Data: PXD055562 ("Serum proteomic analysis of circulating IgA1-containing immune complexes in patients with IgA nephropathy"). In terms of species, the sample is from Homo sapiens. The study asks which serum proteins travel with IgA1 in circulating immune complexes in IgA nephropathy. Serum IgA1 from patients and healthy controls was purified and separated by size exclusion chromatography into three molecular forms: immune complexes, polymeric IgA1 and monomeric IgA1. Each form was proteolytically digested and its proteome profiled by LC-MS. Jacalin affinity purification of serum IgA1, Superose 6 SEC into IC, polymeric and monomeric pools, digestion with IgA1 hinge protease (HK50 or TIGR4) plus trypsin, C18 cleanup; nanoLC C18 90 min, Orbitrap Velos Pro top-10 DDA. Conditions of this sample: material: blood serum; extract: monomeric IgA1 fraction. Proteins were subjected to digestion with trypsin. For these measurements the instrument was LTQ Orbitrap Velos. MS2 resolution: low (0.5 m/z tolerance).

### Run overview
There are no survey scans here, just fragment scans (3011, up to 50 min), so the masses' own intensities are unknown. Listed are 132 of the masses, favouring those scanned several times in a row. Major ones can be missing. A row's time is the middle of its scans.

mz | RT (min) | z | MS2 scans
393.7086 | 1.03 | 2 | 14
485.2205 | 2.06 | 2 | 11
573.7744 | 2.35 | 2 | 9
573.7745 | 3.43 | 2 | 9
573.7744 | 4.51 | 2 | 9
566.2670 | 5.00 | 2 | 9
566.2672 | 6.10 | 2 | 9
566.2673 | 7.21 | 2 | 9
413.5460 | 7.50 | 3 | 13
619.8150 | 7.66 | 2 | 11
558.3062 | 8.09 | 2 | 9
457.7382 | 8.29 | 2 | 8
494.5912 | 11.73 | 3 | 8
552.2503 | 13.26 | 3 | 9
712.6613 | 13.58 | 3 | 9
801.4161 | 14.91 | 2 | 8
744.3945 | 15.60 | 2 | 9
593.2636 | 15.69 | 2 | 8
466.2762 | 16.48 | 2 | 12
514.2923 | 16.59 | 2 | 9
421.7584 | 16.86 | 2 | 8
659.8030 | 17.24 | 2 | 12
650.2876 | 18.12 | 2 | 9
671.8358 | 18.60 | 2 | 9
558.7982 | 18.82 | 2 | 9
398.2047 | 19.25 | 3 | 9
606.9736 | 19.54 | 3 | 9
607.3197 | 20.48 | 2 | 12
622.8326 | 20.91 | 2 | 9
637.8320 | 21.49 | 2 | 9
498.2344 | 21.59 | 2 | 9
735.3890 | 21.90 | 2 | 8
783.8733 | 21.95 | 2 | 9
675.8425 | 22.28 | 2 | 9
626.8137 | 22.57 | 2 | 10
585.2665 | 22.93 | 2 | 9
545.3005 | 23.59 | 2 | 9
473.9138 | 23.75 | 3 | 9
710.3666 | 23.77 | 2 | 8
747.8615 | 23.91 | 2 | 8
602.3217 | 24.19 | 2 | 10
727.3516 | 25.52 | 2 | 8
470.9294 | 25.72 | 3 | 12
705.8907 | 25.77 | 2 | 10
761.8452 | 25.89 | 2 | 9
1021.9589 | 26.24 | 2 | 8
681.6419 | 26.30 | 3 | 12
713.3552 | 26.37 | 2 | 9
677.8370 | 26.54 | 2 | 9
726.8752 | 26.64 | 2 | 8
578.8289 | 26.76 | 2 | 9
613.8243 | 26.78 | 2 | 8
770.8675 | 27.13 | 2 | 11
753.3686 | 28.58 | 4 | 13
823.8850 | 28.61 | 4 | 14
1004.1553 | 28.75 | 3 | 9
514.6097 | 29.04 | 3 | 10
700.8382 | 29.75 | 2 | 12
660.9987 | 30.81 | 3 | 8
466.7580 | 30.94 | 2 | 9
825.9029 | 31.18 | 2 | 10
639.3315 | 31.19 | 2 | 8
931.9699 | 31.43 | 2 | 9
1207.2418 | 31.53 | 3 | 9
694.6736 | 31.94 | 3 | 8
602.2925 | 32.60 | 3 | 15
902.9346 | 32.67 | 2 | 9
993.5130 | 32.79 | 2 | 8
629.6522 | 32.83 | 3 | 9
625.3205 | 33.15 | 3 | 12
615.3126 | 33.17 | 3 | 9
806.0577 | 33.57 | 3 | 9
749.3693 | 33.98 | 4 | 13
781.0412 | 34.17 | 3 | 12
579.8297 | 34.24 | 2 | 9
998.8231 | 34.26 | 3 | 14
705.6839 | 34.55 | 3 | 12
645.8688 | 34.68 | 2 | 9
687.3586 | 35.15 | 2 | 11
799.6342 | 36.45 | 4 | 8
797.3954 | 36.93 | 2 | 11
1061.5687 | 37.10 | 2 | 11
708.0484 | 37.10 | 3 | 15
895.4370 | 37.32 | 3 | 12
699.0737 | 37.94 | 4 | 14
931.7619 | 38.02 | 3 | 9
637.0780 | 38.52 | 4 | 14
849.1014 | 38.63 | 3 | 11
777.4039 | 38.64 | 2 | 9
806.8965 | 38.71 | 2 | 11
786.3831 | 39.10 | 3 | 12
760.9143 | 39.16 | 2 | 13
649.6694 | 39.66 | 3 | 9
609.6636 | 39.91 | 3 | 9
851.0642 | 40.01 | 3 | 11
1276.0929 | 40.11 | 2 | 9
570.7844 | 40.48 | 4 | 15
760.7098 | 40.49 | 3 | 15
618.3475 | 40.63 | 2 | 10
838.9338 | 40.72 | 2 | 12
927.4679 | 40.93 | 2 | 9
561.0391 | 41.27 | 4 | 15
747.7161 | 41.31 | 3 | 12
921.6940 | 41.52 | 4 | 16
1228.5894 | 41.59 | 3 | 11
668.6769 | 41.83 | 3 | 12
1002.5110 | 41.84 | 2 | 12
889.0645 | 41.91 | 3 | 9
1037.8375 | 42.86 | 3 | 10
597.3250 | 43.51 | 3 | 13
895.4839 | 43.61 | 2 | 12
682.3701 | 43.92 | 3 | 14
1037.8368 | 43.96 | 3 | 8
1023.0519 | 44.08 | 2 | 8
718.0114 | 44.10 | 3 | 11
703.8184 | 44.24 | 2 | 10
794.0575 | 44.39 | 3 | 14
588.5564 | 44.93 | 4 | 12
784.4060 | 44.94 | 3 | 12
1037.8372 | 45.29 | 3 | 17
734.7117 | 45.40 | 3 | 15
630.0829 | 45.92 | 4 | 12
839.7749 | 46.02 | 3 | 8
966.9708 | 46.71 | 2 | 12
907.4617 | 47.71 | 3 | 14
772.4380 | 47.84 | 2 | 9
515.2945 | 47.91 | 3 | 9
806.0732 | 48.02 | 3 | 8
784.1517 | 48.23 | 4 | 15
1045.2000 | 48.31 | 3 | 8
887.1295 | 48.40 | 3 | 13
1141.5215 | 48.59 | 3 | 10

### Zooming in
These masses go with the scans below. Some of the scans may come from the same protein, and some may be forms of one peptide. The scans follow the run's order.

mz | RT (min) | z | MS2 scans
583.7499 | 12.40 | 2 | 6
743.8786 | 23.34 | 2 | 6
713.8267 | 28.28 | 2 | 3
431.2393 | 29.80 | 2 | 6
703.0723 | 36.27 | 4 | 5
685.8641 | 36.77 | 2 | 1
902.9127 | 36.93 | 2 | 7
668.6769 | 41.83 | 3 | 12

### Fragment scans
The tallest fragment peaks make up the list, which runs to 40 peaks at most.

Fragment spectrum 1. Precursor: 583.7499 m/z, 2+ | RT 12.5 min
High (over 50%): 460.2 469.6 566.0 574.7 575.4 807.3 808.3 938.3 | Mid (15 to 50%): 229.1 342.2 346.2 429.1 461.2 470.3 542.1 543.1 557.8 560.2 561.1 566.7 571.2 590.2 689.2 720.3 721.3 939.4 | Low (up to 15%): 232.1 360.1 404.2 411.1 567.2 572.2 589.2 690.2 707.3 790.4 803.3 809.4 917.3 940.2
Candidate peptides: {"EVMSMENNGR": "99%"}
Source protein: Inter-alpha-trypsin inhibitor heavy chain H1 (ITIH1, P19827)
Annotated peaks: 232.1 = y2+, 346.2 = y3+, 460.2 = y4+, 589.2 = y5+, 720.3 = y6+, 807.3 = y7+, 404.2 = y7++, 938.3 = y8+, 469.6 = y8++, 229.1 = b2+, 360.1 = b3+, 707.3 = b6+, 790.4 = y7-NH3+, 342.2 = b3-H2O+, 429.1 = b4-H2O+, 560.2 = b5-H2O+, 689.2 = b6-H2O+, 803.3 = b7-H2O+, 917.3 = b8-H2O+, 574.7 = parent-H2O++, 561.1 = b5-H2O+ iso1, 690.2 = b6-H2O+ iso1, 721.3 = y6+ iso1, 808.3 = y7+ iso1, 939.4 = y8+ iso1

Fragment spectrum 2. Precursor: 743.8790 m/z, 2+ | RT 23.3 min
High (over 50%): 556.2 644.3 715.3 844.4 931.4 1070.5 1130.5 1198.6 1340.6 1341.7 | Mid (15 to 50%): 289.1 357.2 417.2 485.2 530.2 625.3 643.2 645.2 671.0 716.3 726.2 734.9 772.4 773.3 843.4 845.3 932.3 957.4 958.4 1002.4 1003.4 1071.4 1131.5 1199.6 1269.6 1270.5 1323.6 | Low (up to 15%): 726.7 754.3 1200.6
Candidate peptides: {"GSLVQASEANLQAAQ": "99%"}
Source protein: Inter-alpha-trypsin inhibitor heavy chain H1 (ITIH1, P19827)
Annotated peaks: 289.1 = y3+, 417.2 = y4+, 530.2 = y5+, 644.3 = y6+, 715.3 = y7+, 844.4 = y8+, 931.4 = y9+, 1002.4 = y10+, 1130.5 = y11+, 357.2 = b4+, 485.2 = b5+, 556.2 = b6+, 643.2 = b7+, 772.4 = b8+, 843.4 = b9+, 957.4 = b10+, 1070.5 = b11+, 1198.6 = b12+, 1269.6 = b13+, 1340.6 = b14+, 625.3 = b7-H2O+, 754.3 = b8-H2O+, 1323.6 = b14-NH3+, 734.9 = parent-H2O++, 645.2 = y6+ iso1, 716.3 = y7+ iso1, 773.3 = b8+ iso1, 845.3 = y8+ iso1, 932.3 = y9+ iso1, 958.4 = b10+ iso1, 1003.4 = y10+ iso1, 1071.4 = b11+ iso1, 1131.5 = y11+ iso1, 1199.6 = b12+ iso1, 1270.5 = b13+ iso1, 1341.7 = b14+ iso1

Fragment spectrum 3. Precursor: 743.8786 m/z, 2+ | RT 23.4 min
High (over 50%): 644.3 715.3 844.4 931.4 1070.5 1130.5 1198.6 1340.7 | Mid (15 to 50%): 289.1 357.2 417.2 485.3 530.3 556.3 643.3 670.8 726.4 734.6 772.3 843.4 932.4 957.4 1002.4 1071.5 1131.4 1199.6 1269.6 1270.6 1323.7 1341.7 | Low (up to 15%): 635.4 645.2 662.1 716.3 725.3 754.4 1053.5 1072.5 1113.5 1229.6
The same precursor as scan 2 and at about the same time. Shared peaks include scan 2's y4+, y5+, y6+, y7+, y8+, y9+, y10+ and y11+.
Candidate peptides: {"GSLVQASEANLQAAQ": "99%"}
Source protein: Inter-alpha-trypsin inhibitor heavy chain H1 (ITIH1, P19827)
Annotated peaks: 289.1 = y3+, 417.2 = y4+, 530.3 = y5+, 644.3 = y6+, 715.3 = y7+, 844.4 = y8+, 931.4 = y9+, 1002.4 = y10+, 1130.5 = y11+, 1229.6 = y12+, 357.2 = b4+, 485.3 = b5+, 556.3 = b6+, 643.3 = b7+, 772.3 = b8+, 843.4 = b9+, 957.4 = b10+, 1070.5 = b11+, 1198.6 = b12+, 1269.6 = b13+, 1340.7 = b14+, 1113.5 = y11-NH3+, 754.4 = b8-H2O+, 1053.5 = b11-NH3+, 1323.7 = b14-NH3+, 734.6 = parent-H2O++, 645.2 = y6+ iso1, 716.3 = y7+ iso1, 932.4 = y9+ iso1, 1071.5 = b11+ iso1, 1131.4 = y11+ iso1, 1199.6 = b12+ iso1, 1270.6 = b13+ iso1, 1341.7 = b14+ iso1

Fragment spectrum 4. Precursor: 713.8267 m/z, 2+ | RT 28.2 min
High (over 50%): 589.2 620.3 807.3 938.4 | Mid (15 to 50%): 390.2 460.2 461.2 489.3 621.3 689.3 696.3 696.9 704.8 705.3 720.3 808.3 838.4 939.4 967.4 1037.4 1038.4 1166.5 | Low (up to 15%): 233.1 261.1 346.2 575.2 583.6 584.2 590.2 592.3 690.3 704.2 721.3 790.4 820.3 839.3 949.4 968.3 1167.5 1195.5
Relative to scan 1, this peptide measures about 260.15 Da heavier. Shared peaks include that scan's y3+, y4+, y5+, y6+, y7+ and y8+. Shifted by that mass: that scan's b2+ to 489.3 (b4+ here), b3+ to 620.3 (b5+ here), b6+ to 967.4 (b8+ here).
Candidate peptides: {"FLEVMSMENNGR": "99%"}
Source protein: Inter-alpha-trypsin inhibitor heavy chain H1 (ITIH1, P19827)
Annotated peaks: 346.2 = y3+, 460.2 = y4+, 589.2 = y5+, 720.3 = y6+, 807.3 = y7+, 938.4 = y8+, 1037.4 = y9+, 1166.5 = y10+, 583.6 = y10++, 261.1 = b2+, 390.2 = b3+, 489.3 = b4+, 620.3 = b5+, 838.4 = b7+, 967.4 = b8+, 1195.5 = b10+, 790.4 = y7-NH3+, 689.3 = b6-H2O+, 820.3 = b7-H2O+, 949.4 = b8-H2O+, 233.1 = a2+, 592.3 = a5+, 704.8 = parent-H2O++, 590.2 = y5+ iso1, 621.3 = b5+ iso1, 690.3 = b6-H2O+ iso1, 721.3 = y6+ iso1, 808.3 = y7+ iso1, 839.3 = b7+ iso1, 939.4 = y8+ iso1, 968.3 = b8+ iso1, 1038.4 = y9+ iso1, 1167.5 = y10+ iso1

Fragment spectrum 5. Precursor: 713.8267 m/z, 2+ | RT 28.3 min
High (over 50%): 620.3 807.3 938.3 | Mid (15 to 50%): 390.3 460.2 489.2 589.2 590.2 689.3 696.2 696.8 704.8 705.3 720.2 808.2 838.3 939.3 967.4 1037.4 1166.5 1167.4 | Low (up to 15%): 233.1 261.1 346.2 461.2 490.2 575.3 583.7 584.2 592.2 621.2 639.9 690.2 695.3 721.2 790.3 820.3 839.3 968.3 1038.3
Same precursor as scan 4 and at about the same time. Recurring here: that scan's y4+, y5+, y6+, y7+, y8+, y9+, y10+ and y10++.
Candidate peptides: {"FLEVMSMENNGR": "99%"}
Source protein: Inter-alpha-trypsin inhibitor heavy chain H1 (ITIH1, P19827)
Annotated peaks: 346.2 = y3+, 460.2 = y4+, 589.2 = y5+, 720.2 = y6+, 807.3 = y7+, 938.3 = y8+, 1037.4 = y9+, 1166.5 = y10+, 583.7 = y10++, 261.1 = b2+, 390.3 = b3+, 489.2 = b4+, 620.3 = b5+, 838.3 = b7+, 967.4 = b8+, 790.3 = y7-NH3+, 689.3 = b6-H2O+, 820.3 = b7-H2O+, 233.1 = a2+, 592.2 = a5+, 704.8 = parent-H2O++, 490.2 = b4+ iso1, 590.2 = y5+ iso1, 621.2 = b5+ iso1, 690.2 = b6-H2O+ iso1, 721.2 = y6+ iso1, 808.2 = y7+ iso1, 839.3 = b7+ iso1, 939.3 = y8+ iso1, 968.3 = b8+ iso1, 1038.3 = y9+ iso1, 1167.4 = y10+ iso1

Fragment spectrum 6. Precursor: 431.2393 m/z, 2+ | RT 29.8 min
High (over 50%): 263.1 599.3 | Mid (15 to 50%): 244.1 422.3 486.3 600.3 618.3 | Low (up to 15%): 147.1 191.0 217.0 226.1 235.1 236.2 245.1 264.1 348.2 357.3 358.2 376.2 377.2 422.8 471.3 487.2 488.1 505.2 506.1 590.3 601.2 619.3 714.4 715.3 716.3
Candidate peptides: {"FDLEIPK": "99%"}
Source protein: Inter-alpha-trypsin inhibitor heavy chain H1 (ITIH1, P19827)
Annotated peaks: 147.1 = y1+, 244.1 = y2+, 357.3 = y3+, 486.3 = y4+, 599.3 = y5+, 714.4 = y6+, 263.1 = b2+, 376.2 = b3+, 505.2 = b4+, 618.3 = b5+, 226.1 = y2-H2O+, 235.1 = a2+, 590.3 = a5+, 422.3 = parent-H2O++, 377.2 = b3+ iso1, 506.1 = b4+ iso1, 600.3 = y5+ iso1, 619.3 = b5+ iso1

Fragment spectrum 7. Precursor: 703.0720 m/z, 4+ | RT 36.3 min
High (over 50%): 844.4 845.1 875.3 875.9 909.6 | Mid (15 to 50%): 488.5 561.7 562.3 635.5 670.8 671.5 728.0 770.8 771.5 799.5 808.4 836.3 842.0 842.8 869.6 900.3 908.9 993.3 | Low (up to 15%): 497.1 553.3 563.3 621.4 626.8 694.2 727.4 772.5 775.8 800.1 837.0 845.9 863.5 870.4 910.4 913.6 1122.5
Candidate peptides: {"ADVQAHGEGQEFSITCLVDEEEM(+15.99)KK": "99%"}
Source protein: Inter-alpha-trypsin inhibitor heavy chain H1 (ITIH1, P19827)
Annotated peaks: 727.4 = y12++, 770.8 = y13++, 844.4 = y14++, 908.9 = y15++, 775.8 = y20+++, 799.5 = y21+++, 875.3 = y23+++, 913.6 = y24+++, 808.4 = b8+, 993.3 = b10+, 497.1 = b10++, 1122.5 = b11+, 561.7 = b11++, 635.5 = b12++

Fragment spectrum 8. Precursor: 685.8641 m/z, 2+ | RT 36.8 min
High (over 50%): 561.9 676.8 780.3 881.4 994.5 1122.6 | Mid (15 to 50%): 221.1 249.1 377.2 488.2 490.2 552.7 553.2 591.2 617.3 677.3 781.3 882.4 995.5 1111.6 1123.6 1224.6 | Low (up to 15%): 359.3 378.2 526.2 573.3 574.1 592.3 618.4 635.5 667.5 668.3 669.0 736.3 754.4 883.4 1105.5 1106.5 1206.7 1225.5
Candidate peptides: {"TFQLTYEEVLK": "99%"}
Source protein: Inter-alpha-trypsin inhibitor heavy chain H1 (ITIH1, P19827)
Annotated peaks: 359.3 = y3+, 488.2 = y4+, 617.3 = y5+, 780.3 = y6+, 881.4 = y7+, 994.5 = y8+, 1122.6 = y9+, 561.9 = y9++, 635.5 = y10++, 249.1 = b2+, 377.2 = b3+, 490.2 = b4+, 591.2 = b5+, 754.4 = b6+, 1111.6 = b9+, 1224.6 = b10+, 1105.5 = y9-NH3+, 573.3 = b5-H2O+, 736.3 = b6-H2O+, 221.1 = a2+, 676.8 = parent-H2O++, 378.2 = b3+ iso1, 592.3 = b5+ iso1, 618.4 = y5+ iso1, 781.3 = y6+ iso1, 882.4 = y7+ iso1, 995.5 = y8+ iso1, 1106.5 = y9-NH3+ iso1, 1123.6 = y9+ iso1, 1225.5 = b10+ iso1

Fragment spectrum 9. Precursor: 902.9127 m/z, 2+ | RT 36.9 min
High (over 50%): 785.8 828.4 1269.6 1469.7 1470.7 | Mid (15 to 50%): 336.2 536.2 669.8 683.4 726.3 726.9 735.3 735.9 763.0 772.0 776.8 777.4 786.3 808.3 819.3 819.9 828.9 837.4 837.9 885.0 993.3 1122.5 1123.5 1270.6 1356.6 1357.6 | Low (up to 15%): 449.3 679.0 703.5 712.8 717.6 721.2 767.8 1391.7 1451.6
Against scan 7, this peptide measures about 1004.45 Da lighter. Shared peaks include that scan's b8+, b10+ and b11+.
Candidate peptides: {"ADVQAHGEGQEFSITCL": "99%"}
Source protein: Inter-alpha-trypsin inhibitor heavy chain H1 (ITIH1, P19827)
Annotated peaks: 336.2 = y3+, 449.3 = y4+, 536.2 = y5+, 683.4 = y6+, 1391.7 = y13+, 808.3 = b8+, 993.3 = b10+, 1122.5 = b11+, 1269.6 = b12+, 1356.6 = b13+, 679.0 = b13++, 1469.7 = b14+, 735.3 = b14++, 785.8 = b15++, 1451.6 = b14-H2O+, 837.4 = b16++ or a9+, 1123.5 = b11+ iso1, 1270.6 = b12+ iso1, 1357.6 = b13+ iso1, 1470.7 = b14+ iso1

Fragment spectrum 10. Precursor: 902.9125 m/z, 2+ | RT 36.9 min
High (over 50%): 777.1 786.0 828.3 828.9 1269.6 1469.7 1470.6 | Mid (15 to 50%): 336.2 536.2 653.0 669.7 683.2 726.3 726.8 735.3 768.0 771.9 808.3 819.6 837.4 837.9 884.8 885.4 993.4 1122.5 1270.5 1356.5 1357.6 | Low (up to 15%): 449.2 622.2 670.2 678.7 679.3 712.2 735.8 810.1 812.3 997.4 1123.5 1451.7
The same precursor as scan 9 and at about the same time. The peaks in common include scan 9's b13++, b14+, b14++, b15++, y3+, y4+, y5+ and y6+.
Candidate peptides: {"ADVQAHGEGQEFSITCL": "99%"}
Source protein: Inter-alpha-trypsin inhibitor heavy chain H1 (ITIH1, P19827)
Annotated peaks: 336.2 = y3+, 449.2 = y4+, 536.2 = y5+, 683.2 = y6+, 812.3 = y7+, 997.4 = y9+, 810.1 = y15++, 622.2 = b6+, 679.3 = b7+, 808.3 = b8+, 993.4 = b10+, 1122.5 = b11+, 1269.6 = b12+, 1356.5 = b13+, 678.7 = b13++, 1469.7 = b14+, 735.3 = b14++, 786.0 = b15++, 1451.7 = b14-H2O+, 837.4 = b16++ or a9+, 1123.5 = b11+ iso1, 1270.5 = b12+ iso1, 1357.6 = b13+ iso1, 1470.6 = b14+ iso1

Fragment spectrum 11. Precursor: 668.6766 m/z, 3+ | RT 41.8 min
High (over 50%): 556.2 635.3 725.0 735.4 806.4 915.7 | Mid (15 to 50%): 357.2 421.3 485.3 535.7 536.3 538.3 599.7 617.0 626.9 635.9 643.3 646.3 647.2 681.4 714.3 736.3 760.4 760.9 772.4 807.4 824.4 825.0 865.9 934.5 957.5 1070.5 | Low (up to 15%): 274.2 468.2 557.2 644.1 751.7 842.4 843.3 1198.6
Compared with scan 2, the neutral mass is about 517.26 Da heavier. Shared peaks include that scan's b5+, b6+, b7+, b8+, b9+, b10+, b11+ and b12+. Shifted by that mass: that scan's y3+ to 806.4 (y7+ here), y4+ to 934.5 (y8+ here).
Candidate peptides: {"GSLVQASEANLQAAQDFVR": "99%"}
Source protein: Inter-alpha-trypsin inhibitor heavy chain H1 (ITIH1, P19827)
Annotated peaks: 274.2 = y2+, 421.3 = y3+, 536.3 = y4+, 735.4 = y6+, 806.4 = y7+, 934.5 = y8+, 617.0 = y11++, 681.4 = y12++, 725.0 = y13++, 760.4 = y14++, 824.4 = y15++, 357.2 = b4+, 485.3 = b5+, 556.2 = b6+, 643.3 = b7+, 772.4 = b8+, 843.3 = b9+, 957.5 = b10+, 1070.5 = b11+, 535.7 = b11++, 1198.6 = b12+, 599.7 = b12++, 635.3 = b13++, 865.9 = b17++, 915.7 = b18++, 646.3 = y5-H2O+, 647.2 = y5-NH3+, 468.2 = b5-NH3+, 538.3 = b6-H2O+, 557.2 = b6+ iso1, 644.1 = b7+ iso1, 736.3 = y6+ iso1, 807.4 = y7+ iso1

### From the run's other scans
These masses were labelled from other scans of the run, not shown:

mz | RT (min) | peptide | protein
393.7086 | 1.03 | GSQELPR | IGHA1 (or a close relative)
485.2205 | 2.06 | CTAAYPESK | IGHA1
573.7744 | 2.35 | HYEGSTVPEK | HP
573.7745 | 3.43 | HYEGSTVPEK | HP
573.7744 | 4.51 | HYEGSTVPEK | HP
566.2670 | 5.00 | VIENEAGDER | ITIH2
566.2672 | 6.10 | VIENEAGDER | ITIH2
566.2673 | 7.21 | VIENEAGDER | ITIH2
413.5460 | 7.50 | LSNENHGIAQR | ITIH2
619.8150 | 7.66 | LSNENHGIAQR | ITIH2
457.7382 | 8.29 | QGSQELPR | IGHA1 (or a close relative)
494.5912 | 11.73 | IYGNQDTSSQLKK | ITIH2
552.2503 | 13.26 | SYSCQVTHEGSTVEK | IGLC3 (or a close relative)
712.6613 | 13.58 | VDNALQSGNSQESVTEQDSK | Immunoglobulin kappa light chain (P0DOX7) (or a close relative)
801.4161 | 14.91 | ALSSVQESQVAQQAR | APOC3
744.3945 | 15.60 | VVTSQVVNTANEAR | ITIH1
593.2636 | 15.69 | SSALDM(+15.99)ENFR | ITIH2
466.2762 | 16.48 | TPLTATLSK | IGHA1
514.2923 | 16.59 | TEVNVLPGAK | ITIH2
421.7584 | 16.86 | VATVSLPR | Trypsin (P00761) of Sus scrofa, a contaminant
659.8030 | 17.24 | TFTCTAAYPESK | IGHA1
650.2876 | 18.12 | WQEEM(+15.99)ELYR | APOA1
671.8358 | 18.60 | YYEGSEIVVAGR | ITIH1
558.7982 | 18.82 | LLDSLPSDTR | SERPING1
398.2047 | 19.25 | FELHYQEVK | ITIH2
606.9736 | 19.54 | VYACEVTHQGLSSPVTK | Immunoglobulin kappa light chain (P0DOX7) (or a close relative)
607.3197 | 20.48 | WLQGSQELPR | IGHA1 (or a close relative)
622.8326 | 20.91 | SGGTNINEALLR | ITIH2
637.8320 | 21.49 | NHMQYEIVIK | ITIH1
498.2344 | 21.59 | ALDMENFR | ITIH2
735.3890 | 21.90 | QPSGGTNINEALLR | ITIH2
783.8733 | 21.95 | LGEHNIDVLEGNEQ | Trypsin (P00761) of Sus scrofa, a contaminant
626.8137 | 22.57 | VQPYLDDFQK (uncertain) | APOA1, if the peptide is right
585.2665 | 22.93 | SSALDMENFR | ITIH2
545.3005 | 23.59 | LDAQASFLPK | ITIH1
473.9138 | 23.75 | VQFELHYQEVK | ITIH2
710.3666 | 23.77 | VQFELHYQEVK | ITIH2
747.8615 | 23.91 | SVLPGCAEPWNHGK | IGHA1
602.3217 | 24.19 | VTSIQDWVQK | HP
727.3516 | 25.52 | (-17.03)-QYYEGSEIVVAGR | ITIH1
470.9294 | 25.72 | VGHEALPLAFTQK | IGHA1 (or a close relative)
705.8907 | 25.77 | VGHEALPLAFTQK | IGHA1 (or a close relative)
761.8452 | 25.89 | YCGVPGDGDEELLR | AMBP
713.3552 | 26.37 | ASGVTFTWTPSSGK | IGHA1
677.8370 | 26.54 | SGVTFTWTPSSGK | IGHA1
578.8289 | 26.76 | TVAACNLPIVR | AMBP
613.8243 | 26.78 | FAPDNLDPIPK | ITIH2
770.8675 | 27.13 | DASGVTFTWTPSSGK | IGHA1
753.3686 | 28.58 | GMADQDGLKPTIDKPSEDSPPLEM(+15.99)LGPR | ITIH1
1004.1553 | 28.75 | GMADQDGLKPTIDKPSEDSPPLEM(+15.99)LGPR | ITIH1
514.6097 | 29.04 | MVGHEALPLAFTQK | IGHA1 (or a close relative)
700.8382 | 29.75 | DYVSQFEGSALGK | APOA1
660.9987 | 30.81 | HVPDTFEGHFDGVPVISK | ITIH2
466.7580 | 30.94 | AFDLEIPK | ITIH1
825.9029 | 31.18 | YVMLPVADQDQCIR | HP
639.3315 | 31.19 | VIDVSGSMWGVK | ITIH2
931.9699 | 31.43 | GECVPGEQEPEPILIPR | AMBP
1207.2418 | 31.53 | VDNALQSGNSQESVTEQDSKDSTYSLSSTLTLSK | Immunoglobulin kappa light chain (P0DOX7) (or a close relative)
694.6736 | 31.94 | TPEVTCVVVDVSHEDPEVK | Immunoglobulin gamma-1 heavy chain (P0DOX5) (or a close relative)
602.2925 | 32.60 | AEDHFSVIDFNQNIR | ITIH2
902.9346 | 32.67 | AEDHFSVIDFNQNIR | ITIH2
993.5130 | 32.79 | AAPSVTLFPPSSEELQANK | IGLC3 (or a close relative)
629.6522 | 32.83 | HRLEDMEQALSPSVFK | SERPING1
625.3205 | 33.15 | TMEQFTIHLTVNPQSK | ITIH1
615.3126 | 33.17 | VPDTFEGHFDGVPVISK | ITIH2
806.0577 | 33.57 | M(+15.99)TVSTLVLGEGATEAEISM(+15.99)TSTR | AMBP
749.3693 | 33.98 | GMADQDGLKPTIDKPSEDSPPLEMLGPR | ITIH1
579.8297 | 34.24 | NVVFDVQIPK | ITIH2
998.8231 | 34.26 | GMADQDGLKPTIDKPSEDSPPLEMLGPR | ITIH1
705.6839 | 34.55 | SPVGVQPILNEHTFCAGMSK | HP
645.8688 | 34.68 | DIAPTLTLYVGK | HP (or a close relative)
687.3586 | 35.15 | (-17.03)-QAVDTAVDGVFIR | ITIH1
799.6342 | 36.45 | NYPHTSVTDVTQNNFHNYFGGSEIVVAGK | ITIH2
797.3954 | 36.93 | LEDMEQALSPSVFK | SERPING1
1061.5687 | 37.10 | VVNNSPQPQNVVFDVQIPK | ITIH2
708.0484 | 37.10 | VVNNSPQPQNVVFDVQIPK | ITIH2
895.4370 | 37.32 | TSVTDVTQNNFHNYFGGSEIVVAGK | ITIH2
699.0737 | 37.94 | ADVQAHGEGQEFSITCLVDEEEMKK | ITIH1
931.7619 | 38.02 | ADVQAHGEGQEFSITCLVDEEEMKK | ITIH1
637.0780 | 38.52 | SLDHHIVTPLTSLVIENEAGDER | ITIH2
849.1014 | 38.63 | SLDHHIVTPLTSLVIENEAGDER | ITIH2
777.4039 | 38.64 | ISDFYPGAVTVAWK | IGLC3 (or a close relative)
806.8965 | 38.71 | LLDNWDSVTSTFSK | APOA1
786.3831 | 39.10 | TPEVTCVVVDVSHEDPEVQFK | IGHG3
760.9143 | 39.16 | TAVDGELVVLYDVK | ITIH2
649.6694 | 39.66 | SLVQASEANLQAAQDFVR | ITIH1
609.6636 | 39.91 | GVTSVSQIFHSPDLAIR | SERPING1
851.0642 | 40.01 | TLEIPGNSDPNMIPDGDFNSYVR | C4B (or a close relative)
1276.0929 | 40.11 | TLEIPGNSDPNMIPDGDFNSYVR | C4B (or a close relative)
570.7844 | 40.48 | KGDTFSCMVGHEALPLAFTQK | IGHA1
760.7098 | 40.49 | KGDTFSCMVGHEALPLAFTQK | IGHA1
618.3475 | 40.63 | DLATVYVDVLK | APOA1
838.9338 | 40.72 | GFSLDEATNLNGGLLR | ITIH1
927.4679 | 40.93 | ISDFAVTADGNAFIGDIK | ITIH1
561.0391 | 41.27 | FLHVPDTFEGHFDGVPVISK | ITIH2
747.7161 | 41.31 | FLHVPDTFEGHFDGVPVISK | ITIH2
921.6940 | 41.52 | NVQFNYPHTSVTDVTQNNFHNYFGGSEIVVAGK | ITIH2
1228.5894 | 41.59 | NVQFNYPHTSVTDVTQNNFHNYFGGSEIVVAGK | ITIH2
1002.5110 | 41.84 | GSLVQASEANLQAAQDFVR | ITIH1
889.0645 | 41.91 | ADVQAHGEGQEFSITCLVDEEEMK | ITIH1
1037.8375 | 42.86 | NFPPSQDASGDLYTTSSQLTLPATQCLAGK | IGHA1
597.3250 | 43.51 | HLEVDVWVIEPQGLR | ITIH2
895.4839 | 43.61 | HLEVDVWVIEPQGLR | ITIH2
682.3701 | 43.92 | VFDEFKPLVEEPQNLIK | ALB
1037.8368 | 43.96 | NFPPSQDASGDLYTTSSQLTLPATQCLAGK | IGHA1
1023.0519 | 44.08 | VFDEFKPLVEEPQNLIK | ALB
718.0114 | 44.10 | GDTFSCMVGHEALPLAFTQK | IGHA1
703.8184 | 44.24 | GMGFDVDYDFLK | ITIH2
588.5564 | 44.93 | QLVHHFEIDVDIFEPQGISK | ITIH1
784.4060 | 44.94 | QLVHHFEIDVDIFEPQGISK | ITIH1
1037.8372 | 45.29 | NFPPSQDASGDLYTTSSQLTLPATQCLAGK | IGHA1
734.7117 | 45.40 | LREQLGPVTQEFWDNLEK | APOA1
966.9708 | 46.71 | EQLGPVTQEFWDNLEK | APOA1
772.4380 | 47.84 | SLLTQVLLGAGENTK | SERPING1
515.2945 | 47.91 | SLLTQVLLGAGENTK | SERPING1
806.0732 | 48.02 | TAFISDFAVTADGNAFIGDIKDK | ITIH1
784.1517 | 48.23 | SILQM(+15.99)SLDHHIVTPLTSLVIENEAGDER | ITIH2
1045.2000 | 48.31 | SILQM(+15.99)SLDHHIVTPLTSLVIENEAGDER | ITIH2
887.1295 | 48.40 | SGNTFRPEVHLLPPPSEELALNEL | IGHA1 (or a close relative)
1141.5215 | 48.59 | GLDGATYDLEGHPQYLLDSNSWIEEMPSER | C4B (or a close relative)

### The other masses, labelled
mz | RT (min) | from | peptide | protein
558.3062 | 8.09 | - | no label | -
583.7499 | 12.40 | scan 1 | EVMSMENNGR | ITIH1
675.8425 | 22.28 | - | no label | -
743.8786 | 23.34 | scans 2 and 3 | GSLVQASEANLQAAQ | ITIH1
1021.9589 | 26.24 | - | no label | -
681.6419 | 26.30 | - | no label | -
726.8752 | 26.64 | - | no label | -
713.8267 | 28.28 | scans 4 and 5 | FLEVMSMENNGR | ITIH1
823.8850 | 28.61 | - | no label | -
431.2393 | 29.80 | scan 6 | FDLEIPK | ITIH1
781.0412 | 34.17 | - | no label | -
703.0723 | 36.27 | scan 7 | ADVQAHGEGQEFSITCLVDEEEM(+15.99)KK | ITIH1
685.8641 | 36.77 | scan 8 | TFQLTYEEVLK | ITIH1
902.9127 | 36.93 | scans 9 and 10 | ADVQAHGEGQEFSITCL | ITIH1
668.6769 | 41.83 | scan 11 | GSLVQASEANLQAAQDFVR | ITIH1
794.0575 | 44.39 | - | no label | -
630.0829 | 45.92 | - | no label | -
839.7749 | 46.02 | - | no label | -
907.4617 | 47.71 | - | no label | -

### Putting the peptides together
- Scans 1, 2, 3, 4, 5, 6, 7, 8, 9, 10 and 11: 8 peptides of Inter-alpha-trypsin inhibitor heavy chain H1 (ITIH1, P19827). These scans cover residues 87-93, 159-169, 342-360, 443-454 and 525-549 of its 911 residues.